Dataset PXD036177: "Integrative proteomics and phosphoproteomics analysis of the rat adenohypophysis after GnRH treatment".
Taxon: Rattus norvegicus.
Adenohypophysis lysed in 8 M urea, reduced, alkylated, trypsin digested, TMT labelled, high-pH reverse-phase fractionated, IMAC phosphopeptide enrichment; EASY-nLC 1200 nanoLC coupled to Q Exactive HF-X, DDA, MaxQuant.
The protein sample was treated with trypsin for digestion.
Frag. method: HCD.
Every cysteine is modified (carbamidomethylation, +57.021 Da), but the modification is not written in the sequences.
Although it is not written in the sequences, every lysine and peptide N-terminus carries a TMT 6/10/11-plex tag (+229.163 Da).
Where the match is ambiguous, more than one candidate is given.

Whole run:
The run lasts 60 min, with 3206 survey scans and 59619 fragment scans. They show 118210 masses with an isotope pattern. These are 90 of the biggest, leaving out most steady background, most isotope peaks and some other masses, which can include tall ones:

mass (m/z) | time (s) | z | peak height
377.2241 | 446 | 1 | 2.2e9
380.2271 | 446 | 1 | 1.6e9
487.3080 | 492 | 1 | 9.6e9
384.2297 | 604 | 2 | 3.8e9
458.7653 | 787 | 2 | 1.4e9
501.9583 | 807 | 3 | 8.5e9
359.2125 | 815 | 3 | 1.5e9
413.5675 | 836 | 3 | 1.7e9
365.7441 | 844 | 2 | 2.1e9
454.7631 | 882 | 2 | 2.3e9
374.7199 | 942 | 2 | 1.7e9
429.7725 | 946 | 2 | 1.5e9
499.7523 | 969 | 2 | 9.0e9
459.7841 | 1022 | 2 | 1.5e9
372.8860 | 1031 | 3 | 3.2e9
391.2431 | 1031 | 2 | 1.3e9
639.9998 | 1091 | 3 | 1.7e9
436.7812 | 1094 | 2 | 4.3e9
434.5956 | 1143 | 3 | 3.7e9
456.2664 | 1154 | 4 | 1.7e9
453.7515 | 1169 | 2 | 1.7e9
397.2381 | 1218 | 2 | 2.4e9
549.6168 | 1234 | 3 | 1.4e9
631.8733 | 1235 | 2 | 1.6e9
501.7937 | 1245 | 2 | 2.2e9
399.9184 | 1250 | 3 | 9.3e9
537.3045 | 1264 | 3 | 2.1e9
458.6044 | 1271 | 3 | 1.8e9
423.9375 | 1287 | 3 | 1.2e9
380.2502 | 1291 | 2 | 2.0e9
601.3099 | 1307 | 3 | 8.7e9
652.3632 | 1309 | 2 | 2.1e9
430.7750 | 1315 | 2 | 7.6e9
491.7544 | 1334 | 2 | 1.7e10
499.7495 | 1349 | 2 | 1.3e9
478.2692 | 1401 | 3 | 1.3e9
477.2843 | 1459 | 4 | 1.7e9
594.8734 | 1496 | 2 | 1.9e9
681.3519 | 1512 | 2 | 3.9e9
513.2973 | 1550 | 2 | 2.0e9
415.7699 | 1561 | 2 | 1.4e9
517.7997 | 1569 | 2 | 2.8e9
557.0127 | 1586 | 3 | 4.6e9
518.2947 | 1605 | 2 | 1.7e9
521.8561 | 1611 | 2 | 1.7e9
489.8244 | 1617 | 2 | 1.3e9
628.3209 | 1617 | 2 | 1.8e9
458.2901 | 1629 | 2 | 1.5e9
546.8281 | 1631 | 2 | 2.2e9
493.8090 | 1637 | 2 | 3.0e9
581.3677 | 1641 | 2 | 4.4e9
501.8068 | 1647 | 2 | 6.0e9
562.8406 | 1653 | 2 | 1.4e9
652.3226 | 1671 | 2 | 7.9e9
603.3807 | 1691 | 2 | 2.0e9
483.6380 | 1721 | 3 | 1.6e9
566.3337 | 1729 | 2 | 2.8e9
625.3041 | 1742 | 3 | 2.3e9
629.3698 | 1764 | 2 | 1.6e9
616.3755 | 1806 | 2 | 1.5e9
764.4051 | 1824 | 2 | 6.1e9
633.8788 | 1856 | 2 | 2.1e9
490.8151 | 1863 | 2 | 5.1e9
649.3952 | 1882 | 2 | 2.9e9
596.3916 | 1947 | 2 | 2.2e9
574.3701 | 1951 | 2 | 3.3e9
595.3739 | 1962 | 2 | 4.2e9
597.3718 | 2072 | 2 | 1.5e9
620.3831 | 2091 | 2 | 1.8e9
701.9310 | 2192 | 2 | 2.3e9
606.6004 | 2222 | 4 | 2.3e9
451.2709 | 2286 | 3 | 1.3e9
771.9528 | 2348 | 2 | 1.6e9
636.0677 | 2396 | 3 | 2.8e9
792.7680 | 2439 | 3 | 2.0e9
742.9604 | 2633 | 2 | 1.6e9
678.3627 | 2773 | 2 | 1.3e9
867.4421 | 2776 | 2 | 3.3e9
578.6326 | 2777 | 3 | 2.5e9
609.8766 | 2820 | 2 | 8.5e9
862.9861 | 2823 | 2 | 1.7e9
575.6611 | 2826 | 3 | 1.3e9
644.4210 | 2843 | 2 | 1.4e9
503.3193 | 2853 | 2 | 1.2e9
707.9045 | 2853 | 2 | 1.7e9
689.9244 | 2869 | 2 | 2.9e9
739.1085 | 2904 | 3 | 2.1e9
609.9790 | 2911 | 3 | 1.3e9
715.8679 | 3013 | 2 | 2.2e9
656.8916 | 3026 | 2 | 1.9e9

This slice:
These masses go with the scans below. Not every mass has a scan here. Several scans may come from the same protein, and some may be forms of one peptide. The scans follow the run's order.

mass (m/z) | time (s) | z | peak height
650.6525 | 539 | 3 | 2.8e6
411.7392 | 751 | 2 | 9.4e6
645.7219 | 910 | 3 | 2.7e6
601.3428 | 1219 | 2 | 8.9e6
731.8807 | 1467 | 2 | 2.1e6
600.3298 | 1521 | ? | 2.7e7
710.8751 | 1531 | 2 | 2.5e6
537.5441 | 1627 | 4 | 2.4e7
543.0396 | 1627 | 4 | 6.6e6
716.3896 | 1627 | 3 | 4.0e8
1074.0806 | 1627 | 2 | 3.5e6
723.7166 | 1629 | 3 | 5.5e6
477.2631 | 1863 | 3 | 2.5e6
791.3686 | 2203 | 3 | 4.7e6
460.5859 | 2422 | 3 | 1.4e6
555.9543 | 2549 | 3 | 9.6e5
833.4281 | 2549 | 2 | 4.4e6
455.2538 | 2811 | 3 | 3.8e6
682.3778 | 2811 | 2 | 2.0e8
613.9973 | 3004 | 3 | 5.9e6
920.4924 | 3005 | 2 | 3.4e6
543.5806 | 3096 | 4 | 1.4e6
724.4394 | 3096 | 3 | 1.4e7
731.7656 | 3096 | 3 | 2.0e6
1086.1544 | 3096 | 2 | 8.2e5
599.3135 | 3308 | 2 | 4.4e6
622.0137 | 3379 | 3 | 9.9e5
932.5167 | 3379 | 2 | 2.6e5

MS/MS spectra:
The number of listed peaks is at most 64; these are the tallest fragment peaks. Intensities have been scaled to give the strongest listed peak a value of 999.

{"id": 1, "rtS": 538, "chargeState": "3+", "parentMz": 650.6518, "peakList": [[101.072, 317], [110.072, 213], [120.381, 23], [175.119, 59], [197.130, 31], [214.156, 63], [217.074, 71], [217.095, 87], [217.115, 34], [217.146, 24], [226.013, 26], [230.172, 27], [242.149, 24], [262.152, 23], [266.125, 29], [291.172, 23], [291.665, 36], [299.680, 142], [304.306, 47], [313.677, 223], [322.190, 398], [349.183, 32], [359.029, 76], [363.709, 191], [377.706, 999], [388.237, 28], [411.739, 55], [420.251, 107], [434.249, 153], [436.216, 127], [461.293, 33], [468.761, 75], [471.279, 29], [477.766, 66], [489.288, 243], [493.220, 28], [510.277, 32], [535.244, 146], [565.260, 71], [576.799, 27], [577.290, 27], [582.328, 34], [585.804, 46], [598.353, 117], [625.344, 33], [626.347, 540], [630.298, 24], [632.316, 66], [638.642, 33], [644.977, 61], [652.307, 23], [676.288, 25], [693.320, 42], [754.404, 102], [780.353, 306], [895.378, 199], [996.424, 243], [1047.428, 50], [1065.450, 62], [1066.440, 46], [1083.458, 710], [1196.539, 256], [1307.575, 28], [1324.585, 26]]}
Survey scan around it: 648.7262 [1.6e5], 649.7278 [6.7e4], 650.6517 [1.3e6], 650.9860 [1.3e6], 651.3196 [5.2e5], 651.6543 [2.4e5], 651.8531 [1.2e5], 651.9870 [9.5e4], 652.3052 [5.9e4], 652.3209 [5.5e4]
Peak identities:
| m/z | ion |
|---|---|
| 175.119 | y1 |
| 262.152 | y2 |
| 349.183 | y3 |
| 436.216 | y4 |
| 565.260 | y5 |
| 693.320 | y6 |
| 780.353 | y7 |
| 895.378 | y8 |
| 996.424 | y9 |
| 1083.458 | y10 |
| 1196.539 | y11 |
| 388.237 | b2 |
| 489.288 | b3 |
| 626.347 | b4 |
| 313.677 | b4++ |
| 754.404 | b5 |
| 377.706 | b5++ |
| 434.249 | b6++ |
| 477.766 | b7++ |
| 585.804 | b9++ |
| 676.288 | y6-NH3 |
| 1065.450 | y10-H2O |
| 1066.440 | y10-NH3 |
| 1307.575 | y12-NH3 |
| 471.279 | b3-H2O |
| 468.761 | b7-H2O++ |
| 576.799 | b9-H2O++ |
| 577.290 | b9-NH3++ |
| 461.293 | a3 |
| 598.353 | a4 |
| 644.977 | precursor-NH3+++ |
| 214.156 | QI-CO internal |
| 242.149 | QI internal |
| 266.125 | HQ internal |
| 101.072 | immonium Q |
| 110.072 | immonium H |
| 230.172 | intact tag |
Top candidate: TGTHQISTDSQESSSR
How sure: confident, 99%
Competing matches: none in contention

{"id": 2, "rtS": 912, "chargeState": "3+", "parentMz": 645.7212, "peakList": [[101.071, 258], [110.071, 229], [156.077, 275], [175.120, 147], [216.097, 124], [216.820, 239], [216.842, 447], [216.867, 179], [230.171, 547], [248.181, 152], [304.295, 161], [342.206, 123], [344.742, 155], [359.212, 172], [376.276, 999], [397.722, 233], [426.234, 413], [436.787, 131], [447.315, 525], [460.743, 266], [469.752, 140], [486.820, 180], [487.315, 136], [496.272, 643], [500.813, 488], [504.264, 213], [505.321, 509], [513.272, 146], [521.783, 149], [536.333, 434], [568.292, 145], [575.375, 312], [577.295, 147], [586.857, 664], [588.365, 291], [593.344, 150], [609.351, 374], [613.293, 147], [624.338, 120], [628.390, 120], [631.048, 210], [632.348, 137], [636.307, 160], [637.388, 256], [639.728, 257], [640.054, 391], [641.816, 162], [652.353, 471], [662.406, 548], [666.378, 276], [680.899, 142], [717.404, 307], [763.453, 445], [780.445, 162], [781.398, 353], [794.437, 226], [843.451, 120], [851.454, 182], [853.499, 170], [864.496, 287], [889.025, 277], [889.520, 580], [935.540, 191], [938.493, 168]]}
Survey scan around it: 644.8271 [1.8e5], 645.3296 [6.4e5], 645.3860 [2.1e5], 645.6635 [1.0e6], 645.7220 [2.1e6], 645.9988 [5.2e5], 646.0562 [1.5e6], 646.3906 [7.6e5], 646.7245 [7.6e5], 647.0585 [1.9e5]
Peak identities:
| m/z | ion |
|---|---|
| 376.276 | y1 |
| 447.315 | y2 |
| 575.375 | y3 |
| 662.406 | y4 |
| 763.453 | y5 |
| 864.496 | y6 |
| 935.540 | y7 |
| 624.338 | y10++ |
| 344.742 | b2++ |
| 436.787 | b4++ |
| 500.813 | b5++ |
| 536.333 | b6++ |
| 586.857 | b7++ |
| 637.388 | b8++ |
| 680.899 | b9++ |
| 780.445 | b11++ |
| 639.728 | precursor-H2O+++ |
| 640.054 | precursor-NH3+++ |
| 101.071 | immonium Q |
| 230.171 | intact tag |
Top candidate: KTPSQATTSQAK
How sure: confident, 99%
Competing matches: none in contention

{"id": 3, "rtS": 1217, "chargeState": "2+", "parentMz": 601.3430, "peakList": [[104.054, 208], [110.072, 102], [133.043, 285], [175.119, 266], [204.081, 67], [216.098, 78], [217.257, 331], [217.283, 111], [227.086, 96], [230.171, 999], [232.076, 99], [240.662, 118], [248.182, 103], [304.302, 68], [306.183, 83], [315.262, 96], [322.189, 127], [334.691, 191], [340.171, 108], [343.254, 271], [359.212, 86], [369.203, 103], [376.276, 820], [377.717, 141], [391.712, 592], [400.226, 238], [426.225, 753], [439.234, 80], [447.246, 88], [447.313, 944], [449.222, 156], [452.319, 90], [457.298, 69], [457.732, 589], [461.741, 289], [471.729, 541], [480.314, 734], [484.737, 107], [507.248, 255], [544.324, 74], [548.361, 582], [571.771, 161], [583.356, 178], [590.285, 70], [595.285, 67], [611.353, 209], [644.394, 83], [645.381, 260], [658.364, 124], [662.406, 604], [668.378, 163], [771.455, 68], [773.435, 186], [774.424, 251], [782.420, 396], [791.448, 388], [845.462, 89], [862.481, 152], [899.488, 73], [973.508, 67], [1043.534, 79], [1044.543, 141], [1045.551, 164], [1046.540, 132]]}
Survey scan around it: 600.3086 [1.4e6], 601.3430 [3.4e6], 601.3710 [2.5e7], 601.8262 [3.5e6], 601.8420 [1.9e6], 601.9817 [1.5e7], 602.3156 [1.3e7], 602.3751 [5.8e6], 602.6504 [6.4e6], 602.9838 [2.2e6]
Peak identities:
| m/z | ion |
|---|---|
| 175.119 | y1 |
| 544.324 | y4 |
| 359.212 | b1 |
| 658.364 | b4 |
| 771.455 | b5 |
| 899.488 | b6 |
| 230.171 | intact tag |
Top candidate: EVAELQQR
How sure: fairly confident, 90%
Competing matches: none in contention
Likely also present: IHMGNCAENTAK, charge 3, m/z 601.98; its peaks: y1 376.276, y2 447.313, b2 480.314, y3 548.361, b3 611.353, y4 662.406, b4 668.378, b5 782.420, y5 791.448, y6 862.481

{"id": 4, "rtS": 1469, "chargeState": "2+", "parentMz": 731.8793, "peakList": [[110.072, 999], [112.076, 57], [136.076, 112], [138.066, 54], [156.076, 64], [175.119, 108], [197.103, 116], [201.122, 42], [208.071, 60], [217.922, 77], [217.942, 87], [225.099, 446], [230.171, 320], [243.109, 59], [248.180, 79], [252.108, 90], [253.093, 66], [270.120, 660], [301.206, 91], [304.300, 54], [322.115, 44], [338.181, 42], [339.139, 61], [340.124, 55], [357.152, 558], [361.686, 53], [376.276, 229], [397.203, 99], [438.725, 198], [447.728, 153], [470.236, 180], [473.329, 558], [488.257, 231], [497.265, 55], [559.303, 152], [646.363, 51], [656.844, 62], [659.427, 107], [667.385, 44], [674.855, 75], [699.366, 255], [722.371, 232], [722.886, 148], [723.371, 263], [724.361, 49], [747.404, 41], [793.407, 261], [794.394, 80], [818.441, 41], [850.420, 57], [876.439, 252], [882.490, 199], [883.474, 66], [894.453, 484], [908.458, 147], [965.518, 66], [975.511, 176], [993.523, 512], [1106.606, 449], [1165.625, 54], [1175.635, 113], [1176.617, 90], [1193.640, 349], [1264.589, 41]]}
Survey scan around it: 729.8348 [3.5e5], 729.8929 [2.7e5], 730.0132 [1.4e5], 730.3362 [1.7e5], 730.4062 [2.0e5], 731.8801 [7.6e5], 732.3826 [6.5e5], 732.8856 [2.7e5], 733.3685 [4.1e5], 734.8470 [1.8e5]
Peak identities:
| m/z | ion |
|---|---|
| 270.120 | y2 |
| 357.152 | y3 |
| 470.236 | y4 |
| 301.206 | b1 |
| 559.303 | b4 |
| 722.371 | b5 |
| 793.407 | b6 |
| 894.453 | b7 |
| 993.523 | b8 |
| 1106.606 | b9 |
| 1193.640 | b10 |
| 252.108 | y2-H2O |
| 253.093 | y2-NH3 |
| 339.139 | y3-H2O |
| 340.124 | y3-NH3 |
| 724.361 | y7-NH3 |
| 876.439 | b7-H2O |
| 975.511 | b8-H2O |
| 1175.635 | b10-H2O |
| 1176.617 | b10-NH3 |
| 656.844 | b11-H2O++ |
| 723.371 | precursor-NH3++ |
| 197.103 | SH-CO internal |
| 201.122 | TV internal |
| 225.099 | SH internal |
| 338.181 | ISH internal |
| 110.072 | immonium H |
| 136.076 | immonium Y |
| 230.171 | intact tag |
Top candidate: ASGNYATVISHN
How sure: confident, 99%
Competing matches: none in contention

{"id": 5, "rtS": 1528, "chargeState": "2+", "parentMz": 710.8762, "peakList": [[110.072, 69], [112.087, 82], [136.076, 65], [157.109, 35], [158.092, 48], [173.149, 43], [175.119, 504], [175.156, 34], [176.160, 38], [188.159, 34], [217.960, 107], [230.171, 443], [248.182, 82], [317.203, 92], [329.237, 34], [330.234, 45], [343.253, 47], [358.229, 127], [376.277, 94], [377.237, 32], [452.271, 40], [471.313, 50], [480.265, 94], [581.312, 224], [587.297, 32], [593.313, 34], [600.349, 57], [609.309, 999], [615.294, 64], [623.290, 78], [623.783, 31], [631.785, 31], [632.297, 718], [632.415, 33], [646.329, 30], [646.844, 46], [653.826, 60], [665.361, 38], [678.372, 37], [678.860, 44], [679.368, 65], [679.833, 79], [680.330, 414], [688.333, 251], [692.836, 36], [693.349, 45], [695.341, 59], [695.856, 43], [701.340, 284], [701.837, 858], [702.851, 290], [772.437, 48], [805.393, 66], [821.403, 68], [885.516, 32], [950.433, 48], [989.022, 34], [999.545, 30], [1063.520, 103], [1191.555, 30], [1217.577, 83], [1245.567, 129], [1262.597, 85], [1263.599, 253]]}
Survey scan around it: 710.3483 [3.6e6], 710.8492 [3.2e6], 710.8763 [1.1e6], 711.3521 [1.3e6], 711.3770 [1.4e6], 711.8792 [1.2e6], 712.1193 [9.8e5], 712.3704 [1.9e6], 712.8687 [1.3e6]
Peak identities:
| m/z | ion |
|---|---|
| 175.119 | y1 |
| 821.403 | y7 |
| 950.433 | y8 |
| 1063.520 | y9 |
| 358.229 | b1 |
| 471.313 | b2 |
| 600.349 | b3 |
| 772.437 | b5 |
| 885.516 | b6 |
| 157.109 | y1-H2O |
| 158.092 | y1-NH3 |
| 330.234 | a1 |
| 112.087 | immonium R-NH3 |
| 230.171 | intact tag |
Top candidate: QLEATLNSCR
How sure: fairly confident, 90%
Competing matches: none in contention

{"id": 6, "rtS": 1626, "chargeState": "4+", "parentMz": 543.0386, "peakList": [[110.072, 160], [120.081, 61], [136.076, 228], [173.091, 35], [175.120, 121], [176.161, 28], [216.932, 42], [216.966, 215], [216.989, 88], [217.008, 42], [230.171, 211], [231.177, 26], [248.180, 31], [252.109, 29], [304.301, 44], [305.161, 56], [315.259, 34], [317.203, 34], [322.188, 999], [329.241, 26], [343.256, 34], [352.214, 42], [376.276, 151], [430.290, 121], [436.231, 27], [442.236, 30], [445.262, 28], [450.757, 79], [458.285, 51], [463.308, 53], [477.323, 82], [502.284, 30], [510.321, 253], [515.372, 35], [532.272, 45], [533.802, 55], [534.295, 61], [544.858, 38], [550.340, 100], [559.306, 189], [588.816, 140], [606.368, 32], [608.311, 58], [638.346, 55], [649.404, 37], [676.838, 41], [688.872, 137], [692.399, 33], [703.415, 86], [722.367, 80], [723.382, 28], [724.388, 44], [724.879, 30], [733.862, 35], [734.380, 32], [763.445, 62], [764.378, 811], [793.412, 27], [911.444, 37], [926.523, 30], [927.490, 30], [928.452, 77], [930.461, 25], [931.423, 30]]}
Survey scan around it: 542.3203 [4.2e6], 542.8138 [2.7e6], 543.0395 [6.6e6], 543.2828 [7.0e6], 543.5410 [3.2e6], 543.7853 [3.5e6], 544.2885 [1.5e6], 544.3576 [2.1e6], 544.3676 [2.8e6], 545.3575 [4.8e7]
Peak identities: nothing assigned
Top candidate: unknown

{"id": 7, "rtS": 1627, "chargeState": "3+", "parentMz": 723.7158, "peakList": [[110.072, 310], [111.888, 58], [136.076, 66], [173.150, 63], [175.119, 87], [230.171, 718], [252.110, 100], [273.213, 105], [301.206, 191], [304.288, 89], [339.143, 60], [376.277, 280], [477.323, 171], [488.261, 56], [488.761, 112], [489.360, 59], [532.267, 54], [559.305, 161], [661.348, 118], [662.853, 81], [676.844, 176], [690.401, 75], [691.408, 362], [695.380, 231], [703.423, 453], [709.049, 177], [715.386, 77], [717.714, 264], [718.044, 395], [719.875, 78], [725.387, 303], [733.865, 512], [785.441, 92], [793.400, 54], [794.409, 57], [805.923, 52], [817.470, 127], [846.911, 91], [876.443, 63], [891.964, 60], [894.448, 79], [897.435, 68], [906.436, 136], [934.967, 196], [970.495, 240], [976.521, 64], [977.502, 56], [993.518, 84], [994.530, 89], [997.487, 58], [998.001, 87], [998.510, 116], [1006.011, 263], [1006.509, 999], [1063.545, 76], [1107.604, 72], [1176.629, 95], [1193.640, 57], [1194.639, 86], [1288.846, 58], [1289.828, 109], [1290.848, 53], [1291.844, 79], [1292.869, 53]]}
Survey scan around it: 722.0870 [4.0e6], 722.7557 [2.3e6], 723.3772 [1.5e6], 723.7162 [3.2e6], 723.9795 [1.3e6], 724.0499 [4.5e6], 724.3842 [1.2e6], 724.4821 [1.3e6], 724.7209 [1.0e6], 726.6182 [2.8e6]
Peak identities: nothing assigned
Top candidate: no reliable match

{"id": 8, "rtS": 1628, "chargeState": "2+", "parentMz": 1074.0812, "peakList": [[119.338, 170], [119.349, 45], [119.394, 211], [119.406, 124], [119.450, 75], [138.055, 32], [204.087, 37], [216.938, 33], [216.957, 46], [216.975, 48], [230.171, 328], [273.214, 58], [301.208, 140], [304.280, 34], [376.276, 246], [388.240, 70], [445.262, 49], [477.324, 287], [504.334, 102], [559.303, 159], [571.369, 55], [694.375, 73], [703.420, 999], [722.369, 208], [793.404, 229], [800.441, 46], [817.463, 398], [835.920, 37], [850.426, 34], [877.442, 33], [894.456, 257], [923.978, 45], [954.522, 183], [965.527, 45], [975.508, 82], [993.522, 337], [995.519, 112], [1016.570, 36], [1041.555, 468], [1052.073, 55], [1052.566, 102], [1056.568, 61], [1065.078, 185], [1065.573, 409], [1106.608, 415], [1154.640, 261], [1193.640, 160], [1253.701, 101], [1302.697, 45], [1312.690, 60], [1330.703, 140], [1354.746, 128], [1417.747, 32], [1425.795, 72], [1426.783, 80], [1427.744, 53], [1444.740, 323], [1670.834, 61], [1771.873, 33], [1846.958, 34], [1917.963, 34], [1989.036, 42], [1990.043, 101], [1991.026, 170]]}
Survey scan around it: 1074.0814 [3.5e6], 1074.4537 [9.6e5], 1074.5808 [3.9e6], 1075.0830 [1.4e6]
Against scan 4, the neutral mass is about 684.40 Da heavier. Recurring here: that scan's b1, b4, b5, b6, b7, b8, b9 and b10. Moved by the same mass: that scan's y2 to 954.522 (y6 here), y3 to 1041.555 (y7 here), y4 to 1154.640 (y8 here).
Peak identities:
| m/z | ion |
|---|---|
| 376.276 | y1 |
| 477.324 | y2 |
| 703.420 | y4 |
| 817.463 | y5 |
| 954.522 | y6 |
| 1041.555 | y7 |
| 1154.640 | y8 |
| 1253.701 | y9 |
| 1354.746 | y10 |
| 1425.795 | y11 |
| 1846.958 | y15 |
| 923.978 | y15++ |
| 301.208 | b1 |
| 388.240 | b2 |
| 445.262 | b3 |
| 559.303 | b4 |
| 722.369 | b5 |
| 793.404 | b6 |
| 894.456 | b7 |
| 993.522 | b8 |
| 1106.608 | b9 |
| 1193.640 | b10 |
| 1330.703 | b11 |
| 1444.740 | b12 |
| 1670.834 | b14 |
| 835.920 | b14++ |
| 1771.873 | b15 |
| 800.441 | y5-NH3 |
| 975.508 | b8-H2O |
| 1312.690 | b11-H2O |
| 273.214 | a1 |
| 694.375 | a5 |
| 965.527 | a8 |
| 1302.697 | a11 |
| 1065.078 | precursor-H2O++ |
| 1065.573 | precursor-NH3++ |
| 230.171 | intact tag |
Top candidate: ASGNYATVISHNPETK
How sure: confident, 99%
Competing matches: none in contention

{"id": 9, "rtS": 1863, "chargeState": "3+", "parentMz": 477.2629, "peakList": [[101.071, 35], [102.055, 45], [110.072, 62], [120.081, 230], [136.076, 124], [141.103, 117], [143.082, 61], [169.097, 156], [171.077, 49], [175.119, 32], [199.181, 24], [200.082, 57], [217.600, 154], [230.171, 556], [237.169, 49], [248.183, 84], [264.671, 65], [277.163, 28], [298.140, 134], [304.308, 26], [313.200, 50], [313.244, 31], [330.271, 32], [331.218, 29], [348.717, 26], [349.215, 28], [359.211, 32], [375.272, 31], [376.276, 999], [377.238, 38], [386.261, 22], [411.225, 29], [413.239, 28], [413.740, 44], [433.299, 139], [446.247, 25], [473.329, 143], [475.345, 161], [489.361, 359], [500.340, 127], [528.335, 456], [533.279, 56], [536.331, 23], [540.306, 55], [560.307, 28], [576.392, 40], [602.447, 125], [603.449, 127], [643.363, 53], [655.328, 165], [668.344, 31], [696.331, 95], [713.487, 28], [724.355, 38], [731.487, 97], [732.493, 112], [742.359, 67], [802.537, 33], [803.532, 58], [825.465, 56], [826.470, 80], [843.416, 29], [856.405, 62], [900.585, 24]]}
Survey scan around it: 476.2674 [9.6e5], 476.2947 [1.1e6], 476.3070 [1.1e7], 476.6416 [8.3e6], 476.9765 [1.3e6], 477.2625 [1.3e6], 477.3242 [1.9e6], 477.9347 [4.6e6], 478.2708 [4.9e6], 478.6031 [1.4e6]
Peak identities:
| m/z | ion |
|---|---|
| 376.276 | y1 |
| 473.329 | y2 |
| 237.169 | y2++ |
| 331.218 | b1 |
| 446.247 | b2 |
| 533.279 | b3 |
| 843.416 | b5 |
| 359.211 | y4-NH3++ |
| 120.081 | immonium F |
| 136.076 | immonium Y |
| 230.171 | intact tag |
Top candidate: TDSYFNPK
How sure: confident, 99%
Competing matches: none in contention

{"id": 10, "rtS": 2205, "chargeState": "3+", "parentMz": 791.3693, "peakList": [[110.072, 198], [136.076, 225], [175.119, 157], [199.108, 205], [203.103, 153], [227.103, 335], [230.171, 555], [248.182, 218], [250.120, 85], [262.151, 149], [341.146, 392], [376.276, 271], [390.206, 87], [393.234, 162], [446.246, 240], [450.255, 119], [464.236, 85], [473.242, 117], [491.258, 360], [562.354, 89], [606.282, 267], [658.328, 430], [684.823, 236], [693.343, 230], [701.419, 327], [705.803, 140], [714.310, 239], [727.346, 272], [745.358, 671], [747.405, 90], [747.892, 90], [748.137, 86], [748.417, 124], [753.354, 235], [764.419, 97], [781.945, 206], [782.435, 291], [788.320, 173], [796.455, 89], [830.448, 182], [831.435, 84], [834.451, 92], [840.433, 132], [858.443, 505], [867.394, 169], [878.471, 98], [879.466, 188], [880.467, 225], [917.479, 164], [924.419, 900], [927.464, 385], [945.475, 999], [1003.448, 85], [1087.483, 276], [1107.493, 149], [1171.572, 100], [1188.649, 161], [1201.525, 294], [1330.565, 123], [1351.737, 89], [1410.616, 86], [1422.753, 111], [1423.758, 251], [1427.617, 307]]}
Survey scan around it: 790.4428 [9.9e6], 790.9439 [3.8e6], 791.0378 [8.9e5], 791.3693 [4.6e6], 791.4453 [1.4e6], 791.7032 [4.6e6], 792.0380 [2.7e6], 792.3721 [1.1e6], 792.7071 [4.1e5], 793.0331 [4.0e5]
Peak identities:
| m/z | ion |
|---|---|
| 175.119 | y1 |
| 262.151 | y2 |
| 390.206 | y3 |
| 491.258 | y4 |
| 606.282 | y5 |
| 753.354 | y6 |
| 867.394 | y7 |
| 924.419 | y8 |
| 1087.483 | y9 |
| 1201.525 | y10 |
| 1330.565 | y11 |
| 1427.617 | y12 |
| 714.310 | y12++ |
| 446.246 | b2 |
| 658.328 | b4 |
| 745.358 | b5 |
| 858.443 | b6 |
| 945.475 | b7 |
| 1171.572 | b9 |
| 473.242 | y4-H2O |
| 705.803 | y12-NH3++ |
| 727.346 | b5-H2O |
| 840.433 | b6-H2O |
| 927.464 | b7-H2O |
| 830.448 | a6 |
| 917.479 | a7 |
| 199.108 | TP internal |
| 227.103 | PE internal |
| 341.146 | PEN internal |
| 136.076 | immonium Y |
| 230.171 | intact tag |
Top candidate: DTPDSLSPENYGNFDTQSR
How sure: confident, 99%
Competing matches: none in contention

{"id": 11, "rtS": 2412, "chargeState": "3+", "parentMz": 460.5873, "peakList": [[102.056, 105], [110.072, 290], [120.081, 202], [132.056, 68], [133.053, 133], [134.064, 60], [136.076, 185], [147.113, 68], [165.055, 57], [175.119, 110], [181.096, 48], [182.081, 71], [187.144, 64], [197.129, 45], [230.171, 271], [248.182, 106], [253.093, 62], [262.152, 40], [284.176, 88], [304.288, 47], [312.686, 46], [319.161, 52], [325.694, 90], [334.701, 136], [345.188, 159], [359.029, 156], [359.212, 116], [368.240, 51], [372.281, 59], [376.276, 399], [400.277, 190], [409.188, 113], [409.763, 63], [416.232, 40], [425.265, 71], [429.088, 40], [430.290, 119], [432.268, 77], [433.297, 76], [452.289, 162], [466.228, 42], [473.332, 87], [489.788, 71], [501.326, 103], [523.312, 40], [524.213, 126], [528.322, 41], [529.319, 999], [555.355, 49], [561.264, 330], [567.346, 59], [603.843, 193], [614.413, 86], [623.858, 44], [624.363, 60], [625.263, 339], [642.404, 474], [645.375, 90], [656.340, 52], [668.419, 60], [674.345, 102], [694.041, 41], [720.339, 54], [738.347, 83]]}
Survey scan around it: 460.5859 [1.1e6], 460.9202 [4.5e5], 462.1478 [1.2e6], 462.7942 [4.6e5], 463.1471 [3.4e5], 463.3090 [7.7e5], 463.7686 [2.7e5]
Peak identities:
| m/z | ion |
|---|---|
| 175.119 | y1 |
| 262.152 | y2 |
| 409.188 | y3 |
| 524.213 | y4 |
| 625.263 | y5 |
| 738.347 | y6 |
| 400.277 | b2 |
| 529.319 | b3 |
| 642.404 | b4 |
| 345.188 | y3-CH4SO |
| 561.264 | y5-CH4SO |
| 674.345 | y6-CH4SO |
| 720.339 | y6-H2O |
| 372.281 | a2 |
| 501.326 | a3 |
| 614.413 | a4 |
| 102.056 | immonium E |
| 230.171 | intact tag |
Top candidate: GLEILTDM[Oxidation]SR
How sure: confident, 99%
Competing matches: none in contention

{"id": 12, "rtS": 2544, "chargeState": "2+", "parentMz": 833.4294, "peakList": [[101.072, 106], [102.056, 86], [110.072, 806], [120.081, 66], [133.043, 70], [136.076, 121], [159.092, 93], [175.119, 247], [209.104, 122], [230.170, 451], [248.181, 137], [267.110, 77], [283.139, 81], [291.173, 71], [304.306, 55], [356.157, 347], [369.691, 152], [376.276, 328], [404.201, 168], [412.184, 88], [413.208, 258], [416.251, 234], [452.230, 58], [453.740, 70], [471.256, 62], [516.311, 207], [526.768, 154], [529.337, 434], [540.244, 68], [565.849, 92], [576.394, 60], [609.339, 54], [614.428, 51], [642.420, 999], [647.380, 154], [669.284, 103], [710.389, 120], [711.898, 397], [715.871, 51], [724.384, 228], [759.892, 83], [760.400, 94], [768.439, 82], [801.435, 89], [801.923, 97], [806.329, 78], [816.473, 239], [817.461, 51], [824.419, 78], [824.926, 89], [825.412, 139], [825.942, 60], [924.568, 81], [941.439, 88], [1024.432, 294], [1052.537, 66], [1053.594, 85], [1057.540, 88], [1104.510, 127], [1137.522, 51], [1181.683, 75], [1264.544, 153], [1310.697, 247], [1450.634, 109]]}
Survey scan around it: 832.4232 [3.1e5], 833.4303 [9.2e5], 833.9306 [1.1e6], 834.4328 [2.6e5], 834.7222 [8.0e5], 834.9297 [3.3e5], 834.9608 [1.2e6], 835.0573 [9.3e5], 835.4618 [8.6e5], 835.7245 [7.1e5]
Peak identities:
| m/z | ion |
|---|---|
| 356.157 | y3 |
| 1024.432 | y9 |
| 1137.522 | y10 |
| 416.251 | b1 |
| 529.337 | b2 |
| 642.420 | b3 |
| 1053.594 | b7 |
| 1310.697 | b9 |
| 724.384 | b10++ |
| 759.892 | b11++ |
| 715.871 | b10-NH3++ |
| 614.428 | a3 |
| 824.419 | precursor-H2O++ |
| 824.926 | precursor-NH3++ |
| 209.104 | HA internal |
| 267.110 | EH internal |
| 283.139 | PGQ internal |
| 412.184 | PGQE internal |
| 540.244 | PGQEQ internal |
| 669.284 | PGQEQE internal |
| 101.072 | immonium Q |
| 102.056 | immonium E |
| 110.072 | immonium H |
| 159.092 | immonium W |
| 230.170 | intact tag |
| 760.400 | b11++ iso1 |
Top candidate: WLIPGQEQEHAE
How sure: confident, 99%
Competing matches: none in contention

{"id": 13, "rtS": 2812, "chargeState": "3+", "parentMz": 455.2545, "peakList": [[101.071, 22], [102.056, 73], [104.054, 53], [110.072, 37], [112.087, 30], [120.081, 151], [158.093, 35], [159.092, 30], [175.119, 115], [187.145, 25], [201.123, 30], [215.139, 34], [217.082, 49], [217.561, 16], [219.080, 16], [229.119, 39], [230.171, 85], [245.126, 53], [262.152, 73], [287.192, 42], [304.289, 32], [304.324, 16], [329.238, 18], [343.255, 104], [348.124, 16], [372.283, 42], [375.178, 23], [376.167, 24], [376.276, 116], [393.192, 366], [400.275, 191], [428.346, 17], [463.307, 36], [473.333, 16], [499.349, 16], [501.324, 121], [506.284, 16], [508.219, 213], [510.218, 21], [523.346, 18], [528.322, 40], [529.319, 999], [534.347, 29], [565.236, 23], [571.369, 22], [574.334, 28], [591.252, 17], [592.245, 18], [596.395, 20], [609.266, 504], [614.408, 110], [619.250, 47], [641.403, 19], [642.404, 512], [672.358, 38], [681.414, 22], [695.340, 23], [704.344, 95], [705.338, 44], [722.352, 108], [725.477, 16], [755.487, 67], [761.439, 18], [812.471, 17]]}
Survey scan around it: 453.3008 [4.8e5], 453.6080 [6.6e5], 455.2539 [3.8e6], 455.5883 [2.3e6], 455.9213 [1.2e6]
Against scan 11, the neutral mass is about 16.00 Da lighter. Shared peaks include that scan's b2, b3, b4, y1 and y2. Shifted by that mass: scan 11's y3 to 393.192, y4 to 508.219, y5 to 609.266, y6 to 722.352.
Peak identities:
| m/z | ion |
|---|---|
| 175.119 | y1 |
| 262.152 | y2 |
| 393.192 | y3 |
| 508.219 | y4 |
| 609.266 | y5 |
| 722.352 | y6 |
| 287.192 | b1 |
| 400.275 | b2 |
| 529.319 | b3 |
| 642.404 | b4 |
| 755.487 | b5 |
| 158.093 | y1-NH3 |
| 245.126 | y2-NH3 |
| 375.178 | y3-H2O |
| 376.167 | y3-NH3 |
| 591.252 | y5-H2O |
| 592.245 | y5-NH3 |
| 704.344 | y6-H2O |
| 372.283 | a2 |
| 501.324 | a3 |
| 614.408 | a4 |
| 187.145 | LT-CO internal |
| 215.139 | LT internal |
| 217.082 | TD internal |
| 219.080 | MS internal |
| 348.124 | TDM internal |
| 102.056 | immonium E |
| 104.054 | immonium M |
| 112.087 | immonium R-NH3 |
| 230.171 | intact tag |
Top candidate: GLEILTDMSR
How sure: confident, 99%
Competing matches: none in contention

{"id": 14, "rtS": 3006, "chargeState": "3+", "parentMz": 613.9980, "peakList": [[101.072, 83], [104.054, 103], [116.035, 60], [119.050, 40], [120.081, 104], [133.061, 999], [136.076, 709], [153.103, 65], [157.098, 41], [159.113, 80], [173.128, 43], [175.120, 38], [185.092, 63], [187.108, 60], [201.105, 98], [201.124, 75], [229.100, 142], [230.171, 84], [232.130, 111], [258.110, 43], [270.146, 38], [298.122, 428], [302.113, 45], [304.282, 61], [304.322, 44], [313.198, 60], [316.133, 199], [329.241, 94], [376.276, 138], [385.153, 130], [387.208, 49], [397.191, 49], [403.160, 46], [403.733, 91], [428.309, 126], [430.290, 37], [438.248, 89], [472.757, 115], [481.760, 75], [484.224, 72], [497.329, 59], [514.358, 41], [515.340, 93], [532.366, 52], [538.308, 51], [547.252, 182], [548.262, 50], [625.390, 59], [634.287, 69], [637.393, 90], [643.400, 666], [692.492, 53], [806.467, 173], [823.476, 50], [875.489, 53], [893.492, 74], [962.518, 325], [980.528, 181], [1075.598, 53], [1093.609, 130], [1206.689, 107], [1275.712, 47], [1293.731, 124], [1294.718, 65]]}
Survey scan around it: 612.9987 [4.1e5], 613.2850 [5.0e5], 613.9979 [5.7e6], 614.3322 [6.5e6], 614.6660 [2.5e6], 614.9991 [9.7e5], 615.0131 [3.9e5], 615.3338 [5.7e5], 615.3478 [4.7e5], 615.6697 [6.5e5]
Peak identities:
| m/z | ion |
|---|---|
| 133.061 | y1 |
| 232.130 | y2 |
| 547.252 | y5 |
| 634.287 | y6 |
| 329.241 | b1 |
| 428.309 | b2 |
| 515.340 | b3 |
| 643.400 | b4 |
| 806.467 | b5 |
| 893.492 | b6 |
| 980.528 | b7 |
| 1093.609 | b8 |
| 1206.689 | b9 |
| 1293.731 | b10 |
| 116.035 | y1-NH3 |
| 497.329 | b3-H2O |
| 625.390 | b4-H2O |
| 875.489 | b6-H2O |
| 962.518 | b7-H2O |
| 1075.598 | b8-H2O |
| 1275.712 | b10-H2O |
| 157.098 | SP-CO internal |
| 159.113 | VS-CO internal |
| 173.128 | SL-CO internal |
| 185.092 | SP internal |
| 187.108 | VS internal |
| 201.105 | PM-CO internal |
| 201.124 | SL internal |
| 229.100 | PM internal |
| 298.122 | SPM-H2O internal |
| 316.133 | SPM internal |
| 101.072 | immonium Q |
| 104.054 | immonium M |
| 136.076 | immonium Y |
| 230.171 | intact tag |
Top candidate: VVSQYSSLLSPMSVN
How sure: confident, 99%
Competing matches: none in contention

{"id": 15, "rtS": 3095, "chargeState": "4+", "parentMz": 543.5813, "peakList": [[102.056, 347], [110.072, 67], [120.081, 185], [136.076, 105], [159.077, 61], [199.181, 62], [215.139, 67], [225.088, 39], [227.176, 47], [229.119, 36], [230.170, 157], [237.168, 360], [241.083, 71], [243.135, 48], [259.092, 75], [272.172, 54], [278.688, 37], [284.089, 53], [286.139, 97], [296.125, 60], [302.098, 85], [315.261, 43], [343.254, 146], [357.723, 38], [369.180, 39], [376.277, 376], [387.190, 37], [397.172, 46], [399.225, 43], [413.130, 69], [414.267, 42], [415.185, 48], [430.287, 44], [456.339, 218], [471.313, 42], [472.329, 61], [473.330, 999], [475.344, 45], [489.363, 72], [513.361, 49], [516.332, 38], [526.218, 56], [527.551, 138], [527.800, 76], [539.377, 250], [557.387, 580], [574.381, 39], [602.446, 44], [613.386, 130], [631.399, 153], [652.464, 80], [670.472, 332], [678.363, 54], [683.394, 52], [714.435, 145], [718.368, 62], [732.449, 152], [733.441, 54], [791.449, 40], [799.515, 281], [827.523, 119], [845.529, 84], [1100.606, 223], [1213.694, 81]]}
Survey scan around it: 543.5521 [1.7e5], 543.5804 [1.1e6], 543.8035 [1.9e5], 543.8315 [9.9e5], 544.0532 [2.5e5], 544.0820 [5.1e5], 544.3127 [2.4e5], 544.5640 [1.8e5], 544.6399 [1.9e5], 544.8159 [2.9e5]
Peak identities:
| m/z | ion |
|---|---|
| 376.277 | y1 |
| 473.330 | y2 |
| 237.168 | y2++ |
| 574.381 | y3 |
| 631.399 | y4 |
| 732.449 | y5 |
| 845.529 | y6 |
| 343.254 | b1 |
| 456.339 | b2 |
| 557.387 | b3 |
| 670.472 | b4 |
| 799.515 | b5 |
| 1100.606 | b8 |
| 1213.694 | b9 |
| 278.688 | y3-H2O++ |
| 613.386 | y4-H2O |
| 714.435 | y5-H2O |
| 357.723 | y5-H2O++ |
| 827.523 | y6-H2O |
| 414.267 | y6-H2O++ |
| 539.377 | b3-H2O |
| 652.464 | b4-H2O |
| 315.261 | a1 |
| 159.077 | TG internal |
| 199.181 | LI-CO internal |
| 215.139 | IT internal |
| 227.176 | LI internal |
| 229.119 | DL internal |
| 241.083 | EE-H2O internal |
| 243.135 | LE internal |
| 259.092 | EE internal |
| 284.089 | EGD-H2O internal |
| 286.139 | GDL internal |
| 302.098 | EGD internal |
| 399.225 | GDLI internal |
| 415.185 | EGDL internal |
| 102.056 | immonium E |
| 230.170 | intact tag |
Top candidate: IITLEEGDLILTGTPK
How sure: confident, 99%
Competing matches: none in contention

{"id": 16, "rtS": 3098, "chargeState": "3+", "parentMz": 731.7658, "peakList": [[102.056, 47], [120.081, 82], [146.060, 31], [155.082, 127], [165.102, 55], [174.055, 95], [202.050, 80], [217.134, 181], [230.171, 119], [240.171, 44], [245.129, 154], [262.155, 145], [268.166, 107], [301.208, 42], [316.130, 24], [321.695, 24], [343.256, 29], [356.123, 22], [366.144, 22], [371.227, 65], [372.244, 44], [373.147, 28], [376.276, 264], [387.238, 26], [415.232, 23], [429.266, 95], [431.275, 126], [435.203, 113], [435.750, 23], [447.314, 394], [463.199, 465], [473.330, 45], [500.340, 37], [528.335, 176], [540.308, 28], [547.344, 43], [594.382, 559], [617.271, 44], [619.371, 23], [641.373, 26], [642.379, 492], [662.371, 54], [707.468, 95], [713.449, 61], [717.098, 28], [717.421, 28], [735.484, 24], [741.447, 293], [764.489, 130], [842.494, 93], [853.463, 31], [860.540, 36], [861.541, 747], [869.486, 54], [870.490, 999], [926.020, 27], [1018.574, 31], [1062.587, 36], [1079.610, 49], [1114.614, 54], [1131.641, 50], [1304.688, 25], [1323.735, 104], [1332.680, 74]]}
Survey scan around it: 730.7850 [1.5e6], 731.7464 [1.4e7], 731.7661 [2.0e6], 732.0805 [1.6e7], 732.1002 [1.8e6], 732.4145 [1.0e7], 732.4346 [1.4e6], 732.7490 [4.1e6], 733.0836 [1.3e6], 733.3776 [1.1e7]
Peak identities: nothing assigned
Top candidate: none found

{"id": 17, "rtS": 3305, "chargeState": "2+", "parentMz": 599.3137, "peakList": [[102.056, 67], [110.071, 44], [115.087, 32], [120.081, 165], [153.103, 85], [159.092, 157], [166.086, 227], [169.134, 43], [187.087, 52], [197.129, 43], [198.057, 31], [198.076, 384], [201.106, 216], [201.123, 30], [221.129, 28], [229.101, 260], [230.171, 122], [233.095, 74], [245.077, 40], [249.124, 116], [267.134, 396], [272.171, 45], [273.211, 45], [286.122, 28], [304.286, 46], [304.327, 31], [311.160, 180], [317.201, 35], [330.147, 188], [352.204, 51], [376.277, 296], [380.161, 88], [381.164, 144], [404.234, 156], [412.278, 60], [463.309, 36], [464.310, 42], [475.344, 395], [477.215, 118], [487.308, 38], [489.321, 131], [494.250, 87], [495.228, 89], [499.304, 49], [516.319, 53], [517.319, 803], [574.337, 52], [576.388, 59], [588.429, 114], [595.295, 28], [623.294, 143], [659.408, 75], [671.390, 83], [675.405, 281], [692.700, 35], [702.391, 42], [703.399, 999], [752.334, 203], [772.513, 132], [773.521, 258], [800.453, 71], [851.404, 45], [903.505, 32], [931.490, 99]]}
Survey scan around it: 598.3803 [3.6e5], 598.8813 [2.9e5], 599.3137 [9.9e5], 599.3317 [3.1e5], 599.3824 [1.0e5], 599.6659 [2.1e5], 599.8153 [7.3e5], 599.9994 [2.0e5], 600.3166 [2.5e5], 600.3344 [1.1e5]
Peak identities:
| m/z | ion |
|---|---|
| 166.086 | y1 |
| 267.134 | y2 |
| 495.228 | y4 |
| 317.201 | b1 |
| 404.234 | b2 |
| 517.319 | b3 |
| 703.399 | b4 |
| 800.453 | b5 |
| 931.490 | b6 |
| 249.124 | y2-H2O |
| 380.161 | y3-H2O |
| 477.215 | y4-H2O |
| 499.304 | b3-H2O |
| 489.321 | a3 |
| 675.405 | a4 |
| 201.106 | PM-CO internal |
| 201.123 | SL internal |
| 229.101 | PM internal |
| 233.095 | MT internal |
| 330.147 | PMT internal |
| 120.081 | immonium F |
| 159.092 | immonium W |
| 230.171 | intact tag |
Top candidate: SSLWPMTF
How sure: confident, 99%
Competing matches: none in contention

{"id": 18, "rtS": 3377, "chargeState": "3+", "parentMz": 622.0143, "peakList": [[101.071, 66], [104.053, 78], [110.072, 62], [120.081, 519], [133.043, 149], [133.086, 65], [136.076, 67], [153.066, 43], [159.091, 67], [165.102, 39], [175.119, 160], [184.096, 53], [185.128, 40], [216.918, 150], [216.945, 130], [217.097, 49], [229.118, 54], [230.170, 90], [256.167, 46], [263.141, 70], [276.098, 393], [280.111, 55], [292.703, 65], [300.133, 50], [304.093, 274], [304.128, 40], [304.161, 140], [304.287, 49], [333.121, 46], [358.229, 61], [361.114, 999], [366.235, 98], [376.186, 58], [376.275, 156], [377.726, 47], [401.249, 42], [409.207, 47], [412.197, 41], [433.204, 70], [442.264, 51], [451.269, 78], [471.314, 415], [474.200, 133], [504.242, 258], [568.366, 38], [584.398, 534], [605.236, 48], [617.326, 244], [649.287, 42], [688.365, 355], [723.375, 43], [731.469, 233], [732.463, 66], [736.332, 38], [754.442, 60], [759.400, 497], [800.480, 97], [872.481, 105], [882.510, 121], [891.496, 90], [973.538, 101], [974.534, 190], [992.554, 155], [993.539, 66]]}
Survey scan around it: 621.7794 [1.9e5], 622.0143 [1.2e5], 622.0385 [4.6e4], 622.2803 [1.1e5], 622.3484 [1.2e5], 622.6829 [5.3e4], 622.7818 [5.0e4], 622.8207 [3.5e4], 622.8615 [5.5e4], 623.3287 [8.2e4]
Peak identities:
| m/z | ion |
|---|---|
| 175.119 | y1 |
| 304.161 | y2 |
| 433.204 | y3 |
| 504.242 | y4 |
| 617.326 | y5 |
| 688.365 | y6 |
| 759.400 | y7 |
| 872.481 | y8 |
| 973.538 | y9 |
| 358.229 | b1 |
| 471.314 | b2 |
| 584.398 | b3 |
| 731.469 | b4 |
| 891.496 | b5 |
| 992.554 | b6 |
| 974.534 | b6-H2O |
| 185.128 | LA internal |
| 256.167 | LAA internal |
| 101.071 | immonium Q |
| 120.081 | immonium F |
| 133.043 | immonium C(cam) |
| 230.170 | intact tag |
Top candidate: QIIFCTLAALAEER
How sure: confident, 99%
Competing matches: none in contention

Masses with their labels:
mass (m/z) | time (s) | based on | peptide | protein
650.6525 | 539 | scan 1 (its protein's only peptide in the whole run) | TGTHQISTDSQESSSR | Akap10 (rests on one peptide)
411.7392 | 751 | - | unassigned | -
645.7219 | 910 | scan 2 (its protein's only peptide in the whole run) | KTPSQATTSQAK | Mboat7 (rests on one peptide)
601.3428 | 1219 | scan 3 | EVAELQQR | Hook2
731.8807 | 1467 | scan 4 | ASGNYATVISHN | Rpl8
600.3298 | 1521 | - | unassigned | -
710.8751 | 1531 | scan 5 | QLEATLNSCR | Hook2
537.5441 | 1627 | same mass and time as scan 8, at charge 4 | ASGNYATVISHNPETK | Rpl8
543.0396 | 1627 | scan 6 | unassigned | -
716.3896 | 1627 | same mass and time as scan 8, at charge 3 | ASGNYATVISHNPETK | Rpl8
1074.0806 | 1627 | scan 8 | ASGNYATVISHNPETK | Rpl8
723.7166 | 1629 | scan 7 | unassigned | -
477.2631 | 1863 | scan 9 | TDSYFNPK | Trmt1l
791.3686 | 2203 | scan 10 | DTPDSLSPENYGNFDTQSR | Hook2
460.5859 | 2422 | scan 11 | GLEILTDM[Oxidation]SR | Cct4
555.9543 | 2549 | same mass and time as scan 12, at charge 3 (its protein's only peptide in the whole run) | WLIPGQEQEHAE | Txndc15 (rests on one peptide)
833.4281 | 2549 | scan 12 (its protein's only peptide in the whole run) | WLIPGQEQEHAE | Txndc15 (rests on one peptide)
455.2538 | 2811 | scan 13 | GLEILTDMSR | Cct4
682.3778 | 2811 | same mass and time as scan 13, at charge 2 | GLEILTDMSR | Cct4
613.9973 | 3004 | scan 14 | VVSQYSSLLSPMSVN | Cct4
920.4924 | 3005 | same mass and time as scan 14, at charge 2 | VVSQYSSLLSPMSVN | Cct4
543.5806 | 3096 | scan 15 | IITLEEGDLILTGTPK | Fahd1
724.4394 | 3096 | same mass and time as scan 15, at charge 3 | IITLEEGDLILTGTPK | Fahd1
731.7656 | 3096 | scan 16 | unassigned | -
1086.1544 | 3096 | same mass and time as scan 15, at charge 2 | IITLEEGDLILTGTPK | Fahd1
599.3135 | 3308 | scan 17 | SSLWPMTF | Ndufs7
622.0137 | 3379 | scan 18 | QIIFCTLAALAEER | Trmt1l
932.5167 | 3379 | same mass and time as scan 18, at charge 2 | QIIFCTLAALAEER | Trmt1l

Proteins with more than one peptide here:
- Scans 3, 5 and 10: 3 peptides of Hook microtubule-tethering protein 2 (Hook2, A0ABK0LU36). These scans cover residues 193-211, 308-315 and 345-354 of its 753 residues.
- Scans 4 and 8: 2 peptides of Large ribosomal subunit protein uL2 (Rpl8, P62919). These scans cover residues 129-144 of its 257 residues.
- Scans 9 and 18: 2 peptides of tRNA (guanine(27)-N(2))-dimethyltransferase (Trmt1l, Q496Z9). These scans cover residues 241-248 and 254-267 of its 723 residues.
- Scans 11, 13 and 14: 2 peptides of T-complex protein 1 subunit delta (Cct4, Q7TPB1). These scans cover residues 144-153 and 175-189 of its 539 residues.